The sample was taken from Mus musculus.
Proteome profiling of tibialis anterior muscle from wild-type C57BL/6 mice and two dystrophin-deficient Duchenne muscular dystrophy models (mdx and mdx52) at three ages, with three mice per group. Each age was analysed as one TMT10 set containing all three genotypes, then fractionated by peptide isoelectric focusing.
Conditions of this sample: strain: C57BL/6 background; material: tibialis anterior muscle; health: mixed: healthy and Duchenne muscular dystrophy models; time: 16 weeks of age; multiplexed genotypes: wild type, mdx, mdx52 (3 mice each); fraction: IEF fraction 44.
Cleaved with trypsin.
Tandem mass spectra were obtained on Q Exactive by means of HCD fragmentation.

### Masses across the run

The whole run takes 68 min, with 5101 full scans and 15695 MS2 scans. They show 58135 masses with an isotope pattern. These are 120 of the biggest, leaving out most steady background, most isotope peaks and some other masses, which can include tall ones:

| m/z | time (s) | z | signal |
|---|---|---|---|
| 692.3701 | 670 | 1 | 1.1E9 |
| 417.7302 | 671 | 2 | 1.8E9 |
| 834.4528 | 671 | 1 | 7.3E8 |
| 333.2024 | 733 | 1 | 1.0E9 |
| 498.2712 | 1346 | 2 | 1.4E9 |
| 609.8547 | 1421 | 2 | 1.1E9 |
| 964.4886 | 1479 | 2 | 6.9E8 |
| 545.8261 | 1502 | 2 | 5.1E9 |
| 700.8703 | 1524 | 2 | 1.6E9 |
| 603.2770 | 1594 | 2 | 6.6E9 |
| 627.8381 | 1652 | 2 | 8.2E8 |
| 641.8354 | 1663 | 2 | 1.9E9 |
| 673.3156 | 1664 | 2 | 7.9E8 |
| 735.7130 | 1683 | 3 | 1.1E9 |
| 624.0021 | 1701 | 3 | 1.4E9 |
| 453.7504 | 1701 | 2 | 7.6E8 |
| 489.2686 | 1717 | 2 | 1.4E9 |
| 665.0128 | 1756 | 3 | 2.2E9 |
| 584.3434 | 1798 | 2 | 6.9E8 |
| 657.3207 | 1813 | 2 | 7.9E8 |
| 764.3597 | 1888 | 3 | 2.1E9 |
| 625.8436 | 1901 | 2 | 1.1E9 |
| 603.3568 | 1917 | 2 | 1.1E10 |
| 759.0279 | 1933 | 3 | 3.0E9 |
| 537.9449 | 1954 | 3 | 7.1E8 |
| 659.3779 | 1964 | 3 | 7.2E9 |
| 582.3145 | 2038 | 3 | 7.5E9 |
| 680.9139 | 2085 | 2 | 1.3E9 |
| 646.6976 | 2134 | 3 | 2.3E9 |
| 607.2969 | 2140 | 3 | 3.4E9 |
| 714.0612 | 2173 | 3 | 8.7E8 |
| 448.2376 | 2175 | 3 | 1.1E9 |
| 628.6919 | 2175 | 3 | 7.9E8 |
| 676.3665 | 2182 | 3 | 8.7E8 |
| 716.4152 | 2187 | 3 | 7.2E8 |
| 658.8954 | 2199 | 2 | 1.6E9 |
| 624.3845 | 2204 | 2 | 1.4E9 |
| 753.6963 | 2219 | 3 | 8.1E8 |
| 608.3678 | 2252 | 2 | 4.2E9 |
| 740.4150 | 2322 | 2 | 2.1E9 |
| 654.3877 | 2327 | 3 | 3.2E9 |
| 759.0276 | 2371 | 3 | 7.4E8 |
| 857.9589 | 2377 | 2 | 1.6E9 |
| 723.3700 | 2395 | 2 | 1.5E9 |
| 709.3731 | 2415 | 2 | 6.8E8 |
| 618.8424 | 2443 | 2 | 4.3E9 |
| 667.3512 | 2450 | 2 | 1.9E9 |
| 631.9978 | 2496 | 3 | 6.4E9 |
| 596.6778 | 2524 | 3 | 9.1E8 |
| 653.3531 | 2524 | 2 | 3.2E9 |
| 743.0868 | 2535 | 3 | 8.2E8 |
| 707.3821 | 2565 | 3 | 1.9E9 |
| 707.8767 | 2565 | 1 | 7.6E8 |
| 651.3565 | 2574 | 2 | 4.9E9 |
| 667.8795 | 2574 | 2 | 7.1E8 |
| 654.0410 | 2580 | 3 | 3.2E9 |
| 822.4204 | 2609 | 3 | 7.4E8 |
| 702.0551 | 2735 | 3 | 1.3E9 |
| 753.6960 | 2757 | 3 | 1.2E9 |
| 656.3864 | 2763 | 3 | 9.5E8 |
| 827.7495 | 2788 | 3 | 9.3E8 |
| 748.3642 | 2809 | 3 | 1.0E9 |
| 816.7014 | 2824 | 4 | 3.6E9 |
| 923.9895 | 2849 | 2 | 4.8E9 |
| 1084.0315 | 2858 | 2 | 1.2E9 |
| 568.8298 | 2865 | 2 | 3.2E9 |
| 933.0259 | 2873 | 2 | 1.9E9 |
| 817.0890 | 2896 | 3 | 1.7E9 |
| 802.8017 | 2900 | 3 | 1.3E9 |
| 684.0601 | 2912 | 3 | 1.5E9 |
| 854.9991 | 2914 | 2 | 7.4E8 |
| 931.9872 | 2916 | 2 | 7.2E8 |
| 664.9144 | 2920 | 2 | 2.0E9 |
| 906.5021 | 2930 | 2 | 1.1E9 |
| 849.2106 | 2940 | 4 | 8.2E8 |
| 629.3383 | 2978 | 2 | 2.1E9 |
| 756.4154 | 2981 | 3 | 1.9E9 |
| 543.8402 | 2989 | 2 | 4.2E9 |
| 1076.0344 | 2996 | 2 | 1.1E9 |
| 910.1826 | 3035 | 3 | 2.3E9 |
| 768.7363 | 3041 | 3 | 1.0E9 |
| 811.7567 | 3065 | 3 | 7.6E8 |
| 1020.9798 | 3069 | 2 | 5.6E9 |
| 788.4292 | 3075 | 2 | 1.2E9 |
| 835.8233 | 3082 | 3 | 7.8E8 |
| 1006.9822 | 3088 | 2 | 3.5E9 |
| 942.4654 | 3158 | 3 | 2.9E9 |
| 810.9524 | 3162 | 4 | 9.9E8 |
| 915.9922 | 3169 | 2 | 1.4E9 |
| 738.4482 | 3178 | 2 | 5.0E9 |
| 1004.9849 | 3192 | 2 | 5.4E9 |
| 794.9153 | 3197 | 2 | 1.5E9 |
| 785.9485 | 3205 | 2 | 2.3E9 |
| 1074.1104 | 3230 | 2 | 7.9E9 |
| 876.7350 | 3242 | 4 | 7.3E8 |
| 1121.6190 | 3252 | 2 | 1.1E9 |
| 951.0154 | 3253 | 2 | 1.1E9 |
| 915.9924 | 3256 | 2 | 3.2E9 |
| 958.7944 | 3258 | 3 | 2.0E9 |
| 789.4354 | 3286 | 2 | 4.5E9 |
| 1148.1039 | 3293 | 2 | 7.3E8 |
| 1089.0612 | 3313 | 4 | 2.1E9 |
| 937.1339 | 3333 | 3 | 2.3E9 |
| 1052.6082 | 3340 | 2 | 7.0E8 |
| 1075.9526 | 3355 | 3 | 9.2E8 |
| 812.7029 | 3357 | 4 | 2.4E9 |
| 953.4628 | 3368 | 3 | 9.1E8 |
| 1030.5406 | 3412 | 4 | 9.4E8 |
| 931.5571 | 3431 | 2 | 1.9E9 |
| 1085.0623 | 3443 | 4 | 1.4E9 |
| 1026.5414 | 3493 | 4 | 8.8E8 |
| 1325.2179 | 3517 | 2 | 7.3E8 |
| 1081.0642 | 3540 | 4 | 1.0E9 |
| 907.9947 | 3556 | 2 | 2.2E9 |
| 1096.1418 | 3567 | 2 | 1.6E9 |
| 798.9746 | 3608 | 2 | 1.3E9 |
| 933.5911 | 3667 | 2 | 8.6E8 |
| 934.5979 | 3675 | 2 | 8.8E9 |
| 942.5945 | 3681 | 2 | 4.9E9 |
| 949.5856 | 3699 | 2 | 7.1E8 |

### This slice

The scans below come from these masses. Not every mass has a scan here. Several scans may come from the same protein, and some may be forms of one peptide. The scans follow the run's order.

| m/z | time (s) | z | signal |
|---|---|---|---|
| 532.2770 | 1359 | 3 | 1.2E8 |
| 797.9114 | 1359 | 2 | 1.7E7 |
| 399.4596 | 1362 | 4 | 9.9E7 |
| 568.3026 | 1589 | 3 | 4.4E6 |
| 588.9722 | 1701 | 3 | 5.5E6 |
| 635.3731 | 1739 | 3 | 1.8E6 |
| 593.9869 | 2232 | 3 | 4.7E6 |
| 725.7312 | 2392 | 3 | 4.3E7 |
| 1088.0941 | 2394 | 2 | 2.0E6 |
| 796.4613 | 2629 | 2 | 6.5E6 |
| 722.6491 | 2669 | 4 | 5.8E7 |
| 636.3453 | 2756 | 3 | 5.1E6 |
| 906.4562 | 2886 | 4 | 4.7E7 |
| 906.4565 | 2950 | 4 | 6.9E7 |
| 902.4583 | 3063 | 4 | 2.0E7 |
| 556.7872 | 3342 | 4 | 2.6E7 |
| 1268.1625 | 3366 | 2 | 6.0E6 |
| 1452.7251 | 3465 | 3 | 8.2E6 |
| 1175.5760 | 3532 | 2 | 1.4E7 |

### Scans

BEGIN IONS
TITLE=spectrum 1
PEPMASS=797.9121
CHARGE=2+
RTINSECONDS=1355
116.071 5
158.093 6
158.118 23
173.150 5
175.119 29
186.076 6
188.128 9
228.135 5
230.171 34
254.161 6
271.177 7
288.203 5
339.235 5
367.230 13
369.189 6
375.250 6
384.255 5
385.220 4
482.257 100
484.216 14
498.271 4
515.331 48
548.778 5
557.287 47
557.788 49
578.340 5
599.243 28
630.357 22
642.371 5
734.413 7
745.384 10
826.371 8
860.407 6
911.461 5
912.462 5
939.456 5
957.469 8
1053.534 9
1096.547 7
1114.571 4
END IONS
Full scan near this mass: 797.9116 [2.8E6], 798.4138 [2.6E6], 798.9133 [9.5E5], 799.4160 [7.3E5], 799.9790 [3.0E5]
Fragment annotation: y(1)+ (175.119) | y(2)+ (288.203) | y(4)+ (515.331) | y(5)+ (630.357) | y(6)+ (745.384) | y(7)+ (860.407) | y(9)++ (557.287) | b(1)+ (367.230) | b(2)+ (482.257) | y(1)-NH3+ (158.093) | y(2)-NH3+ (271.177) | y(3)-NH3+ (385.220) | y(9)-NH3+ (1096.547) | y(9)-NH3++ (548.778) | a(1)+ (339.235) | internal LN (228.135) | internal PR (254.161) | internal DPR (369.189) | internal DPRD (484.216) | internal PRDDD (599.243) | cleaved tag (230.171) | y(9)++ M+1 (557.788)
Suggested sequence: [+229.1629]-HDPRDDDLNLR
Estimated confidence: 99%
Protein: Collagen alpha-2(VI) chain (Col6a2, Q02788)

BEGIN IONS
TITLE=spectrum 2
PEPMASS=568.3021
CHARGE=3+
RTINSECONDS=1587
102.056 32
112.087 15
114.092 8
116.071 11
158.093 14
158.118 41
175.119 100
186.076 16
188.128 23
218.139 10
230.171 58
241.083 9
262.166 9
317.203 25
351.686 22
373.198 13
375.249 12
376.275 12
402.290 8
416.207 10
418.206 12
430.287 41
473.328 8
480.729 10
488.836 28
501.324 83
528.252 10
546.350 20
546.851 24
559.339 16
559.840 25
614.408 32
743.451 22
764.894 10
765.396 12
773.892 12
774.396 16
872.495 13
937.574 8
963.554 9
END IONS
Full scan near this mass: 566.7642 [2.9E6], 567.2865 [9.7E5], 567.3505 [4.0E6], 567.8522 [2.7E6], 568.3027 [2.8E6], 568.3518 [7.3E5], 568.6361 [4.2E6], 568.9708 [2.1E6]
Fragment annotation: y(1)+ (175.119) | y(3)+ (418.206) | y(5)++ (351.686) | y(6)++ (416.207) | y(7)++ (480.729) | b(1)+ (317.203) | b(2)+ (430.287) | b(3)+ (501.324) | b(4)+ (614.408) | b(5)+ (743.451) | b(6)+ (872.495) | b(11)++ (764.894) | y(1)-NH3+ (158.093) | a(2)+ (402.290) | a(3)+ (473.328) | internal QRQD (528.252) | imm E (102.056) | imm R-NH3 (112.087) | cleaved tag (230.171) | b(11)++ M+1 (765.396)
Suggested sequence: [+229.1629]-SLALEEEQRQDR
Estimated confidence: 99%
Protein: Protein-cysteine N-palmitoyltransferase HHAT-like protein (Hhatl, Q9D1G3)

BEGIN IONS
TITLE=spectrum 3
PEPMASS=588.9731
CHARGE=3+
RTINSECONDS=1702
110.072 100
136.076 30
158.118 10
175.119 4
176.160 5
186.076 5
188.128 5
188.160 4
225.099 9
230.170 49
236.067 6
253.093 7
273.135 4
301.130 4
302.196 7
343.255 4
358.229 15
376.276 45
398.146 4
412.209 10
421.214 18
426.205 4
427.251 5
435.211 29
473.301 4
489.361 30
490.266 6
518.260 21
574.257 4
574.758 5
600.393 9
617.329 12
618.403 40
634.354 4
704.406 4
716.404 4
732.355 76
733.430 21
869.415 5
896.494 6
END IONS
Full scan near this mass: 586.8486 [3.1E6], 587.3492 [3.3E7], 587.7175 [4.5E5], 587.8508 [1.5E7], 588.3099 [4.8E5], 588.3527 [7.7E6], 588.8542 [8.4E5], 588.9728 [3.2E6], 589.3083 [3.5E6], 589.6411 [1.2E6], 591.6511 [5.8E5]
Fragment annotation: y(1)+ (376.276) | y(2)+ (489.361) | y(3)+ (618.403) | y(4)+ (733.430) | y(5)+ (896.494) | b(1)+ (358.229) | b(2)+ (518.260) | b(3)+ (617.329) | b(4)+ (732.355) | b(5)+ (869.415) | b(5)++ (435.211) | b(7)++ (574.257) | y(3)-H2O+ (600.393) | y(4)-NH3+ (716.404) | b(5)-H2O++ (426.205) | a(2)+ (490.266) | internal DH-CO (225.099) | internal DH (253.093) | internal HY-CO (273.135) | internal HY (301.130) | imm H (110.072) | imm Y (136.076) | cleaved tag (230.170) | b(7)++ M+1 (574.758)
Suggested sequence: [+229.1629]-QC[+57.0215]VDHYN[+0.9840]EIK[+229.1629]
Estimated confidence: 99%
Protein: NADH dehydrogenase [ubiquinone] 1 alpha subcomplex subunit 10, mitochondrial (Ndufa10, Q99LC3)

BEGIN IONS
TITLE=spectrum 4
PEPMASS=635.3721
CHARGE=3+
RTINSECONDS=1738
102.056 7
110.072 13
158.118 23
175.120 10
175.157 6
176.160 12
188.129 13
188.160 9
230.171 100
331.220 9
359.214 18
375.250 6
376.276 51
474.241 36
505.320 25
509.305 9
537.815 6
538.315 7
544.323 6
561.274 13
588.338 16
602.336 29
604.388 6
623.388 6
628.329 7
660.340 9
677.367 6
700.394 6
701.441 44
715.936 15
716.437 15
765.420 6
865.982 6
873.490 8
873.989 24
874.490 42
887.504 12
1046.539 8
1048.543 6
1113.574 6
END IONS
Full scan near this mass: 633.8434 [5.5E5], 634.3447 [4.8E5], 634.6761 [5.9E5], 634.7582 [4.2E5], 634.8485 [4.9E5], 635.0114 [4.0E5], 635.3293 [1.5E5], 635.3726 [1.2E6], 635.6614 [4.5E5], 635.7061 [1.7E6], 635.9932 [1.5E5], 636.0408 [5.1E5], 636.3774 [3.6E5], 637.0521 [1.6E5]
Fragment annotation: y(1)+ (376.276) | y(2)+ (505.320) | y(3)+ (604.388) | y(4)+ (701.441) | y(6)+ (887.504) | y(9)++ (715.936) | b(1)+ (359.214) | b(2)+ (474.241) | b(3)+ (561.274) | b(4)+ (660.340) | b(5)++ (509.305) | b(6)++ (537.815) | b(7)++ (602.336) | b(9)++ (700.394) | a(1)+ (331.220) | imm E (102.056) | cleaved tag (230.171) | b(6)++ M+1 (538.315) | y(9)++ M+1 (716.437)
Suggested sequence: [+229.1629]-EDSVK[+229.1629]GEPVEK[+229.1629]
Estimated confidence: 99%
Protein: SAFB-like transcription modulator (Sltm, Q8CH25)

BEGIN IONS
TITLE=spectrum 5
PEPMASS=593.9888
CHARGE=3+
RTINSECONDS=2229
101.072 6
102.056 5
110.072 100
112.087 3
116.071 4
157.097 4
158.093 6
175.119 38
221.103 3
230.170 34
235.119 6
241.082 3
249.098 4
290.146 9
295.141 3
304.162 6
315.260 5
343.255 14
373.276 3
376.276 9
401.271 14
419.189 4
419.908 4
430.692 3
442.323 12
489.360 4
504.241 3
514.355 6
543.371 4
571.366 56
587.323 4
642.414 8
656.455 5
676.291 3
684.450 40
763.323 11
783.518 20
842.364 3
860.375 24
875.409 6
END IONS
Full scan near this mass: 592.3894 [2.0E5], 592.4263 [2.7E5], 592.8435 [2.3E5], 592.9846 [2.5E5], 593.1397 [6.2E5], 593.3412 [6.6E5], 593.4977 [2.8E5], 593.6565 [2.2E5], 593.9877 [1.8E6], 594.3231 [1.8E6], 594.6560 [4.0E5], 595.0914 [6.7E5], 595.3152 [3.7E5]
Fragment annotation: y(1)+ (175.119) | y(2)+ (290.146) | y(3)+ (419.189) | y(5)+ (676.291) | y(6)+ (763.323) | y(7)+ (860.375) | y(7)++ (430.692) | b(1)+ (343.255) | b(2)+ (442.323) | b(3)+ (571.366) | b(4)+ (684.450) | b(5)+ (783.518) | y(1)-NH3+ (158.093) | y(7)-H2O+ (842.364) | a(1)+ (315.260) | a(3)+ (543.371) | a(4)+ (656.455) | internal HP (235.119) | imm Q (101.072) | imm E (102.056) | imm H (110.072) | imm R-NH3 (112.087) | cleaved tag (230.170)
Suggested sequence: [+229.1629]-LVEIVHPSQEEDR
Estimated confidence: 99%
Protein: Serine/threonine-protein phosphatase 6 regulatory subunit 3 (Ppp6r3, Q922D4)

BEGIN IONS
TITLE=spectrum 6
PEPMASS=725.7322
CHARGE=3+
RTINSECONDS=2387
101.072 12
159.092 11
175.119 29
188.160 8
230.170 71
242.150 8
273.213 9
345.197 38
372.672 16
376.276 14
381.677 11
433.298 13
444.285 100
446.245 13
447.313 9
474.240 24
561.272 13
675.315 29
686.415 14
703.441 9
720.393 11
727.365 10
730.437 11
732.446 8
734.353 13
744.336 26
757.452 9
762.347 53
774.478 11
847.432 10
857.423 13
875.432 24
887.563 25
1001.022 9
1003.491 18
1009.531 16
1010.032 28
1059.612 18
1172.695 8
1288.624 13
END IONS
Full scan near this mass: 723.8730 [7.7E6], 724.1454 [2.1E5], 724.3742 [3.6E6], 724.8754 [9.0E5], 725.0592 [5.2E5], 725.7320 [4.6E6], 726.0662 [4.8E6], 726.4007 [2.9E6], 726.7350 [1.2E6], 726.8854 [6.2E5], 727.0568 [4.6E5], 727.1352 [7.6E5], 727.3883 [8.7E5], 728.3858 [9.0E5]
Fragment annotation: y(1)+ (175.119) | y(4)+ (703.441) | y(5)+ (774.478) | y(6)+ (887.563) | y(6)++ (444.285) | y(8)+ (1059.612) | y(9)+ (1172.695) | b(1)+ (345.197) | b(2)+ (474.240) | b(3)+ (561.272) | b(4)+ (675.315) | b(5)+ (762.347) | b(6)+ (875.432) | b(7)+ (1003.491) | b(10)+ (1288.624) | y(4)-NH3+ (686.415) | y(5)-NH3+ (757.452) | b(5)-H2O+ (744.336) | b(6)-H2O+ (857.423) | a(2)+ (446.245) | a(5)+ (734.353) | a(6)+ (847.432) | internal IQ (242.150) | imm Q (101.072) | cleaved tag (230.170)
Suggested sequence: [+229.1629]-DESNSIQLGDLAGNK[+229.1629]R
Estimated confidence: 99%
Protein: Microtubule-associated protein (Map4, A0A0G2JFH2)

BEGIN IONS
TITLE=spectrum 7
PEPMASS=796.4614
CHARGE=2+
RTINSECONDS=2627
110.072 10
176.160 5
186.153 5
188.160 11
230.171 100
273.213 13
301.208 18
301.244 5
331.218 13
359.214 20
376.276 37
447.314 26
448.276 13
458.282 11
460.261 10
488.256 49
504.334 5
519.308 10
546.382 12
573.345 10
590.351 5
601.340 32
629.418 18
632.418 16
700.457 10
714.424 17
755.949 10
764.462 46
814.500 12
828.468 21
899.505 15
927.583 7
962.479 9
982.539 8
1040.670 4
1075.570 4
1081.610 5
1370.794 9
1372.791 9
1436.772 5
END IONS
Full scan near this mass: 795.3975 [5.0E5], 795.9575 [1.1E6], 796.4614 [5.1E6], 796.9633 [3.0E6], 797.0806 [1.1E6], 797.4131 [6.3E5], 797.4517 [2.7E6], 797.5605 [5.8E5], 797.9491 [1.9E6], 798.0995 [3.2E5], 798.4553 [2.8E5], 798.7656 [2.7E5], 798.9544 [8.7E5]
Fragment annotation: y(1)+ (376.276) | y(2)+ (447.314) | y(3)+ (546.382) | y(5)+ (764.462) | b(1)+ (359.214) | b(2)+ (488.256) | b(3)+ (601.340) | b(4)+ (714.424) | b(5)+ (828.468) | b(6)+ (899.505) | y(4)-CH4SO+ (629.418) | y(5)-CH4SO+ (700.457) | y(6)-CH4SO+ (814.500) | y(7)-CH4SO+ (927.583) | y(8)-CH4SO+ (1040.670) | b(7)-CH4SO+ (982.539) | b(8)-CH4SO+ (1081.610) | a(1)+ (331.218) | a(2)+ (460.261) | a(3)+ (573.345) | cleaved tag (230.171)
Suggested sequence: [+229.1629]-EELLNAM[+15.9949]VAK[+229.1629]
Estimated confidence: 99%
Protein: Coronin-7 (Coro7, Q9D2V7)

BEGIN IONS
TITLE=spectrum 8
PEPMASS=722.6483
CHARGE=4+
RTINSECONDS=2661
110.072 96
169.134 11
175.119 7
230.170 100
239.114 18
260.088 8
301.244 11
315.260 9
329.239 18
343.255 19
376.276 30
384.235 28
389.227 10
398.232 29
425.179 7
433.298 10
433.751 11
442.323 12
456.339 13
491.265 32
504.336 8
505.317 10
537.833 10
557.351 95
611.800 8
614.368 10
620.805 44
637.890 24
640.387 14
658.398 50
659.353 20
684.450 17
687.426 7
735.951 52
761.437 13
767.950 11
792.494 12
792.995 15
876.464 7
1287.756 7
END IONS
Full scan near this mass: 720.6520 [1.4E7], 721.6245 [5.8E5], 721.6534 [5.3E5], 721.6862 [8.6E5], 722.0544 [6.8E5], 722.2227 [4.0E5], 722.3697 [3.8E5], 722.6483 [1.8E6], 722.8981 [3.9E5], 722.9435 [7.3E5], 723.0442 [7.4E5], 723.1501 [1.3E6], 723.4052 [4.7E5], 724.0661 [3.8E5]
Fragment annotation: y(1)+ (376.276) | y(2)+ (505.317) | y(9)++ (767.950) | b(1)+ (329.239) | b(2)+ (442.323) | b(3)+ (557.351) | b(4)+ (658.398) | b(5)++ (398.232) | b(6)++ (433.751) | b(7)++ (491.265) | b(10)++ (620.805) | y(9)-CH4SO++ (735.951) | b(4)-H2O+ (640.387) | b(5)-H2O++ (389.227) | b(10)-H2O++ (611.800) | a(1)+ (301.244) | internal TH (239.114) | internal DSG (260.088) | internal DTHA (425.179) | imm H (110.072) | cleaved tag (230.170)
Suggested sequence: [+229.1629]-VLDTHADSGDLPVSLM[+15.9949]K[+229.1629]EEK[+229.1629]
Estimated confidence: 99%
Protein: Microtubule-associated protein (Map4, A0A0G2JFH2)

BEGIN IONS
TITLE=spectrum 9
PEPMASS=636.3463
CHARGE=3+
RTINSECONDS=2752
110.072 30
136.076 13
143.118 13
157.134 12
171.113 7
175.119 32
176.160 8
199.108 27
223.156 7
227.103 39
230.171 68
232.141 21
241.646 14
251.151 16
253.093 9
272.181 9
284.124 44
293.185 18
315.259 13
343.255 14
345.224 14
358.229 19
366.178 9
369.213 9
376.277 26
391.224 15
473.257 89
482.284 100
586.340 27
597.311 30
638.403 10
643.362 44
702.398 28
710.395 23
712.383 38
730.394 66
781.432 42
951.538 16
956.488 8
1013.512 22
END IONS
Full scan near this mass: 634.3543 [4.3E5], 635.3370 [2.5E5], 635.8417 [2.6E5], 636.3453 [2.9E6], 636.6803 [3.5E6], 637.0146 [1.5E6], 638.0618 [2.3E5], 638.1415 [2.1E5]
Fragment annotation: y(1)+ (175.119) | y(2)+ (232.141) | y(3)+ (345.224) | y(4)+ (482.284) | y(4)++ (241.646) | y(5)+ (597.311) | y(6)+ (710.395) | y(7)+ (781.432) | y(7)++ (391.224) | y(9)+ (951.538) | b(1)+ (358.229) | b(2)+ (473.257) | b(3)+ (586.340) | b(4)+ (643.362) | b(5)+ (730.394) | b(7)+ (956.488) | b(8)+ (1013.512) | b(5)-H2O+ (712.383) | a(5)+ (702.398) | internal LG-CO (143.118) | internal LG (171.113) | internal PE-CO (199.108) | internal HL-CO (223.156) | internal PE (227.103) | internal HL (251.151) | internal DH (253.093) | internal PEG (284.124) | internal LDH (366.178) | imm H (110.072) | cleaved tag (230.171)
Suggested sequence: [+229.1629]-QDLGSPEGIALDHLGR
Estimated confidence: 99%
Protein: Nidogen-1 (Nid1, P10493)

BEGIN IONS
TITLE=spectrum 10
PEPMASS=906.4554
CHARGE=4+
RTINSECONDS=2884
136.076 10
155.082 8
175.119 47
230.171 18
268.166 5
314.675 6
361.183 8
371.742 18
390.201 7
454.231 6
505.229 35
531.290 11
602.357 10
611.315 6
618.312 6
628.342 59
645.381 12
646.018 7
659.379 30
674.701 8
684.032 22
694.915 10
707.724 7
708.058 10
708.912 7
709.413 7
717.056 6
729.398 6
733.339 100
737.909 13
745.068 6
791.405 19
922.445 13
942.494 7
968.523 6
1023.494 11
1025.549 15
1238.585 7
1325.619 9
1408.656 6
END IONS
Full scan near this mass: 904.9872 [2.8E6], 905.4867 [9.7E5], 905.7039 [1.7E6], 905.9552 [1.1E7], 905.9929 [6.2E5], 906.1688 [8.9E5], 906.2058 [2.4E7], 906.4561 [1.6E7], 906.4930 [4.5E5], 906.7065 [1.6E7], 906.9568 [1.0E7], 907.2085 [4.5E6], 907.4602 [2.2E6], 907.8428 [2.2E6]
Fragment annotation: y(1)+ (175.119) | y(3)+ (361.183) | y(5)+ (531.290) | y(6)+ (628.342) | y(6)++ (314.675) | y(7)+ (791.405) | y(8)+ (922.445) | y(9)+ (1023.494) | y(12)+ (1238.585) | y(13)+ (1325.619) | b(1)+ (390.201) | b(2)+ (505.229) | b(3)+ (618.312) | b(4)+ (733.339) | b(8)++ (737.909) | b(12)++ (968.523) | b(12)+++ (646.018) | b(13)++ (1025.549) | b(13)+++ (684.032) | b(14)+++ (717.056) | y(6)-NH3+ (611.315) | y(14)-CH4SO+ (1408.656) | b(8)-NH3++ (729.398) | internal PG (155.082) | internal PGI (268.166) | internal PGIAD (454.231) | imm Y (136.076) | cleaved tag (230.171)
Suggested sequence: [+229.1629]-C[+57.0215]DIDIRK[+229.1629]DLYANNVM[+15.9949]SGGTTMYPGIADR isolated at M+2
Estimated confidence: 99%
Protein: Actin, alpha skeletal muscle (Acta1, P68134)

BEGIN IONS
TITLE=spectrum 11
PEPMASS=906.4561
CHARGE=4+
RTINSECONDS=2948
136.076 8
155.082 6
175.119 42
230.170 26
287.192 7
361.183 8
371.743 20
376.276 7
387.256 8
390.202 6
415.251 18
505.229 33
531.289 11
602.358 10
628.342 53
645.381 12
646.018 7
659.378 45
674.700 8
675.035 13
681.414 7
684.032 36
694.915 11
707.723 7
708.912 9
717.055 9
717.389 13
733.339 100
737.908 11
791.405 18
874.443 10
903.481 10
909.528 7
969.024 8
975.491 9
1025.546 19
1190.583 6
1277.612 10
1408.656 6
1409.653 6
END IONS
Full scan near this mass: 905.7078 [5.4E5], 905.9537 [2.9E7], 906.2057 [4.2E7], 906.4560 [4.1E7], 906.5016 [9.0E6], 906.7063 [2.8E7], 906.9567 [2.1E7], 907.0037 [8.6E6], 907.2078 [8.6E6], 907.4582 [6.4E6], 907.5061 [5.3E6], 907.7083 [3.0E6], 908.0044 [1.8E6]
Fragment annotation: y(1)+ (175.119) | y(3)+ (361.183) | y(5)+ (531.289) | y(6)+ (628.342) | y(7)+ (791.405) | b(1)+ (390.202) | b(2)+ (505.229) | b(4)+ (733.339) | b(8)++ (737.908) | b(12)+++ (646.018) | b(13)++ (1025.546) | b(13)+++ (684.032) | b(14)+++ (717.055) | y(14)-CH4SO+ (1408.656) | internal PG (155.082) | imm Y (136.076) | cleaved tag (230.170) | b(14)+++ M+1 (717.389) | y(14)-CH4SO+ M+1 (1409.653)
Suggested sequence: [+229.1629]-C[+57.0215]DIDIRK[+229.1629]DLYANNVM[+15.9949]SGGTTMYPGIADR isolated at M+2
Estimated confidence: 45%
Also possible: [+229.1629]-C[+57.0215]DIDIRK[+229.1629]DLYANNVMSGGTTM[+15.9949]YPGIADR isolated at M+2 (40%)
The doubt is over which residue is modified.
Protein: Actin, alpha skeletal muscle (Acta1, P68134)

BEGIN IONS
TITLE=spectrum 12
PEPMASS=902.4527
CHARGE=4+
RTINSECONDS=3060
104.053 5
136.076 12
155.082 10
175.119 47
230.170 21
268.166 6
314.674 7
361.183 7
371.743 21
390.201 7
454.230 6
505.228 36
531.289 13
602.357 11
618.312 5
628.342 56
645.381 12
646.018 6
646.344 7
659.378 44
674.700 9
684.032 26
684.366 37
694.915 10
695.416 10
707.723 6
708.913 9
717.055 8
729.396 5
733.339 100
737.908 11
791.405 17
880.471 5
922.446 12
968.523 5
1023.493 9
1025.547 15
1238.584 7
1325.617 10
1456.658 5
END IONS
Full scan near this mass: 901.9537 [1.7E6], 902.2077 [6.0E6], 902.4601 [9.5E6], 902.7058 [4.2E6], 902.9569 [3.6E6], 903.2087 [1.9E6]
Fragment annotation: y(1)+ (175.119) | y(3)+ (361.183) | y(5)+ (531.289) | y(6)+ (628.342) | y(6)++ (314.674) | y(7)+ (791.405) | y(8)+ (922.446) | y(9)+ (1023.493) | y(12)+ (1238.584) | y(13)+ (1325.617) | y(14)+ (1456.658) | b(1)+ (390.201) | b(2)+ (505.228) | b(3)+ (618.312) | b(4)+ (733.339) | b(8)++ (737.908) | b(12)++ (968.523) | b(12)+++ (646.018) | b(13)++ (1025.547) | b(13)+++ (684.032) | b(14)+++ (717.055) | b(8)-NH3++ (729.396) | internal PG (155.082) | internal PGI (268.166) | internal PGIAD (454.230) | imm M (104.053) | imm Y (136.076) | cleaved tag (230.170) | b(13)+++ M+1 (684.366)
Suggested sequence: [+229.1629]-C[+57.0215]DIDIRK[+229.1629]DLYANNVMSGGTTMYPGIADR isolated at M+2
Estimated confidence: 65%
Also possible: [+229.1629]-C[+57.0215]DIDIRK[+229.1629]DLYANN[+0.9840]VMSGGTTMYPGIADR isolated at M+1 (20%); anything else (15%)
Either deamidation, or the instrument picked a heavier isotope.
Protein: Actin, alpha skeletal muscle (Acta1, P68134)

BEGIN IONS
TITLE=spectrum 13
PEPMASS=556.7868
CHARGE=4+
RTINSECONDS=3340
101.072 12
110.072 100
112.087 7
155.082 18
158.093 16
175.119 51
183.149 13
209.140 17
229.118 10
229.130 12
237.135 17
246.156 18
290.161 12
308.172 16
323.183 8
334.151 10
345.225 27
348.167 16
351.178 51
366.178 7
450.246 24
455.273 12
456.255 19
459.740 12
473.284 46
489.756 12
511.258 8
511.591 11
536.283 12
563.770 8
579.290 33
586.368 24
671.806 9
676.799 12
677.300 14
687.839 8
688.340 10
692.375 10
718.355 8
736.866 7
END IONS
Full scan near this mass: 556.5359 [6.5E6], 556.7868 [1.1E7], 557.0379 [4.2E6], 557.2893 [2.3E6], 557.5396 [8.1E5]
Fragment annotation: none made
Suggested sequence: no reliable match

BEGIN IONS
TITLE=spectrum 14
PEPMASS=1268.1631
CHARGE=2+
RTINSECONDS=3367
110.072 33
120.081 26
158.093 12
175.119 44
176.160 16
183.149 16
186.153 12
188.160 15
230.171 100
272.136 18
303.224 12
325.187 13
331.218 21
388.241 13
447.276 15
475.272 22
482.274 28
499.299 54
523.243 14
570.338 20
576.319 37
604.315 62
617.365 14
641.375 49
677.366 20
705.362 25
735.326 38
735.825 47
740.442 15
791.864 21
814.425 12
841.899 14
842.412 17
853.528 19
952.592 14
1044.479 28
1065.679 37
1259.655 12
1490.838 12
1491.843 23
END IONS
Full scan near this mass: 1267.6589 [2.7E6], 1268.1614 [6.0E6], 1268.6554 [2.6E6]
Fragment annotation: y(1)+ (175.119) | y(4)+ (499.299) | y(5)+ (570.338) | y(6)+ (641.375) | y(7)+ (740.442) | y(8)+ (853.528) | y(9)+ (952.592) | y(10)+ (1065.679) | y(13)+ (1490.838) | b(1)+ (331.218) | b(2)+ (388.241) | b(3)+ (475.272) | b(4)+ (604.315) | b(5)+ (705.362) | b(8)+ (1044.479) | b(11)++ (735.326) | b(12)++ (791.864) | y(1)-NH3+ (158.093) | y(2)-NH3+ (272.136) | y(4)-NH3+ (482.274) | a(1)+ (303.224) | a(3)+ (447.276) | a(4)+ (576.319) | a(5)+ (677.366) | internal PLN (325.187) | imm H (110.072) | imm F (120.081) | cleaved tag (230.171) | b(11)++ M+1 (735.825) | y(13)+ M+1 (1491.843)
Suggested sequence: [+229.1629]-TGSETHSDFYDIVLVAAPLNR isolated at M+1
Estimated confidence: 99%
Protein: Prenylcysteine oxidase 1 (Pcyox1, Q9CQF9)

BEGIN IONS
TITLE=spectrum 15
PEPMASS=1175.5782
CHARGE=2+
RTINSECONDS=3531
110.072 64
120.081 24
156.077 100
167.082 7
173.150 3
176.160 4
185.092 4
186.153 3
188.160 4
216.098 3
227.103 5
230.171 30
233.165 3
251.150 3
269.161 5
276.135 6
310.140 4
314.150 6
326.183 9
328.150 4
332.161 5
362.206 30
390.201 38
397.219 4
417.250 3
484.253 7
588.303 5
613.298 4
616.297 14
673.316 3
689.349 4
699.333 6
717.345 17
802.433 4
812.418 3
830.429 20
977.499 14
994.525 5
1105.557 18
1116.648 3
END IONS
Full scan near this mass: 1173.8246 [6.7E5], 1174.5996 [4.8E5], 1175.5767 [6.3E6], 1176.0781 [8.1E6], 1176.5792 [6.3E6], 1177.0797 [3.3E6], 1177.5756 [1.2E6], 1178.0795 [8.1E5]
Fragment annotation: y(1)+ (156.077) | y(2)+ (269.161) | y(3)+ (326.183) | y(4)+ (397.219) | y(5)+ (484.253) | y(6)+ (613.298) | b(1)+ (390.201) | b(3)+ (616.297) | b(4)+ (717.345) | b(5)+ (830.429) | b(6)+ (977.499) | b(7)+ (1105.557) | y(2)-H2O+ (251.150) | b(4)-H2O+ (699.333) | b(5)-H2O+ (812.418) | a(1)+ (362.206) | a(3)+ (588.303) | a(4)+ (689.349) | a(5)+ (802.433) | internal PS-H2O (167.082) | internal PS (185.092) | internal SAG (216.098) | internal PE (227.103) | internal FQ (276.135) | internal PET-H2O (310.140) | internal PSF-H2O (314.150) | internal PET (328.150) | internal PSF (332.161) | imm H (110.072) | imm F (120.081) | cleaved tag (230.171)
Suggested sequence: [+229.1629]-C[+57.0215]PETLFQPSFIGMESAGIH
Estimated confidence: 99%
Protein: Actin, alpha skeletal muscle (Acta1, P68134) (or a close relative)

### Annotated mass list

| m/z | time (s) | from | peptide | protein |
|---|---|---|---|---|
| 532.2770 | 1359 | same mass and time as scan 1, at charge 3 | [+229.1629]-HDPRDDDLNLR | Col6a2 |
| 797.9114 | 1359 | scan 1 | [+229.1629]-HDPRDDDLNLR | Col6a2 |
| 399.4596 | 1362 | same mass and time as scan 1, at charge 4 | [+229.1629]-HDPRDDDLNLR | Col6a2 |
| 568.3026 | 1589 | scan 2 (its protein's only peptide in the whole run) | [+229.1629]-SLALEEEQRQDR | Hhatl (rests on one peptide) |
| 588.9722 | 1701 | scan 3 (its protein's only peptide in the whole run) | [+229.1629]-QC[+57.0215]VDHYN[+0.9840]EIK[+229.1629] | Ndufa10 (rests on one peptide) |
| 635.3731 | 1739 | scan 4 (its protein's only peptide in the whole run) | [+229.1629]-EDSVK[+229.1629]GEPVEK[+229.1629] | Sltm (rests on one peptide) |
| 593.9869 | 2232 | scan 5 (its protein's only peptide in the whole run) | [+229.1629]-LVEIVHPSQEEDR | Ppp6r3 (rests on one peptide) |
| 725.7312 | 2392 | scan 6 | [+229.1629]-DESNSIQLGDLAGNK[+229.1629]R | Map4 |
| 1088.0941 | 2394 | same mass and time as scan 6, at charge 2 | [+229.1629]-DESNSIQLGDLAGNK[+229.1629]R | Map4 |
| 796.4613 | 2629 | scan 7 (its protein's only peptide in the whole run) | [+229.1629]-EELLNAM[+15.9949]VAK[+229.1629] | Coro7 (rests on one peptide) |
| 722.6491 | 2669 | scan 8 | [+229.1629]-VLDTHADSGDLPVSLM[+15.9949]K[+229.1629]EEK[+229.1629] | Map4 |
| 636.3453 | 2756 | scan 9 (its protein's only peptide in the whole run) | [+229.1629]-QDLGSPEGIALDHLGR | Nid1 (rests on one peptide) |
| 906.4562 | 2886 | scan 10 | [+229.1629]-C[+57.0215]DIDIRK[+229.1629]DLYANNVM[+15.9949]SGGTTMYPGIADR isolated at M+2 | Acta1 |
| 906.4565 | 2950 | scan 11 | [+229.1629]-C[+57.0215]DIDIRK[+229.1629]DLYANNVM[+15.9949]SGGTTMYPGIADR isolated at M+2 (site uncertain) | Acta1 |
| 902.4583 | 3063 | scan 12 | [+229.1629]-C[+57.0215]DIDIRK[+229.1629]DLYANNVMSGGTTMYPGIADR isolated at M+2 (uncertain) | Acta1 |
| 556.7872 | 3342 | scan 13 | unlabelled | - |
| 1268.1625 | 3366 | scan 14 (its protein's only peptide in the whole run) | [+229.1629]-TGSETHSDFYDIVLVAAPLNR isolated at M+1 | Pcyox1 (rests on one peptide) |
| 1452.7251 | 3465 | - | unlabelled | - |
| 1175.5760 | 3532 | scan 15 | [+229.1629]-C[+57.0215]PETLFQPSFIGMESAGIH | Acta1 (or a close relative) |

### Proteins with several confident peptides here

- Scans 6 and 8: 2 peptides of Microtubule-associated protein (Map4, A0A0G2JFH2). These scans cover residues 621-636 and 909-928 of its 1441 residues.
- Scans 10, 11, 12 and 15: 2 peptides of Actin, alpha skeletal muscle (Acta1, P68134). These scans cover residues 259-277 and 287-314 of its 377 residues. 1 of the peptides could also come from a close relative.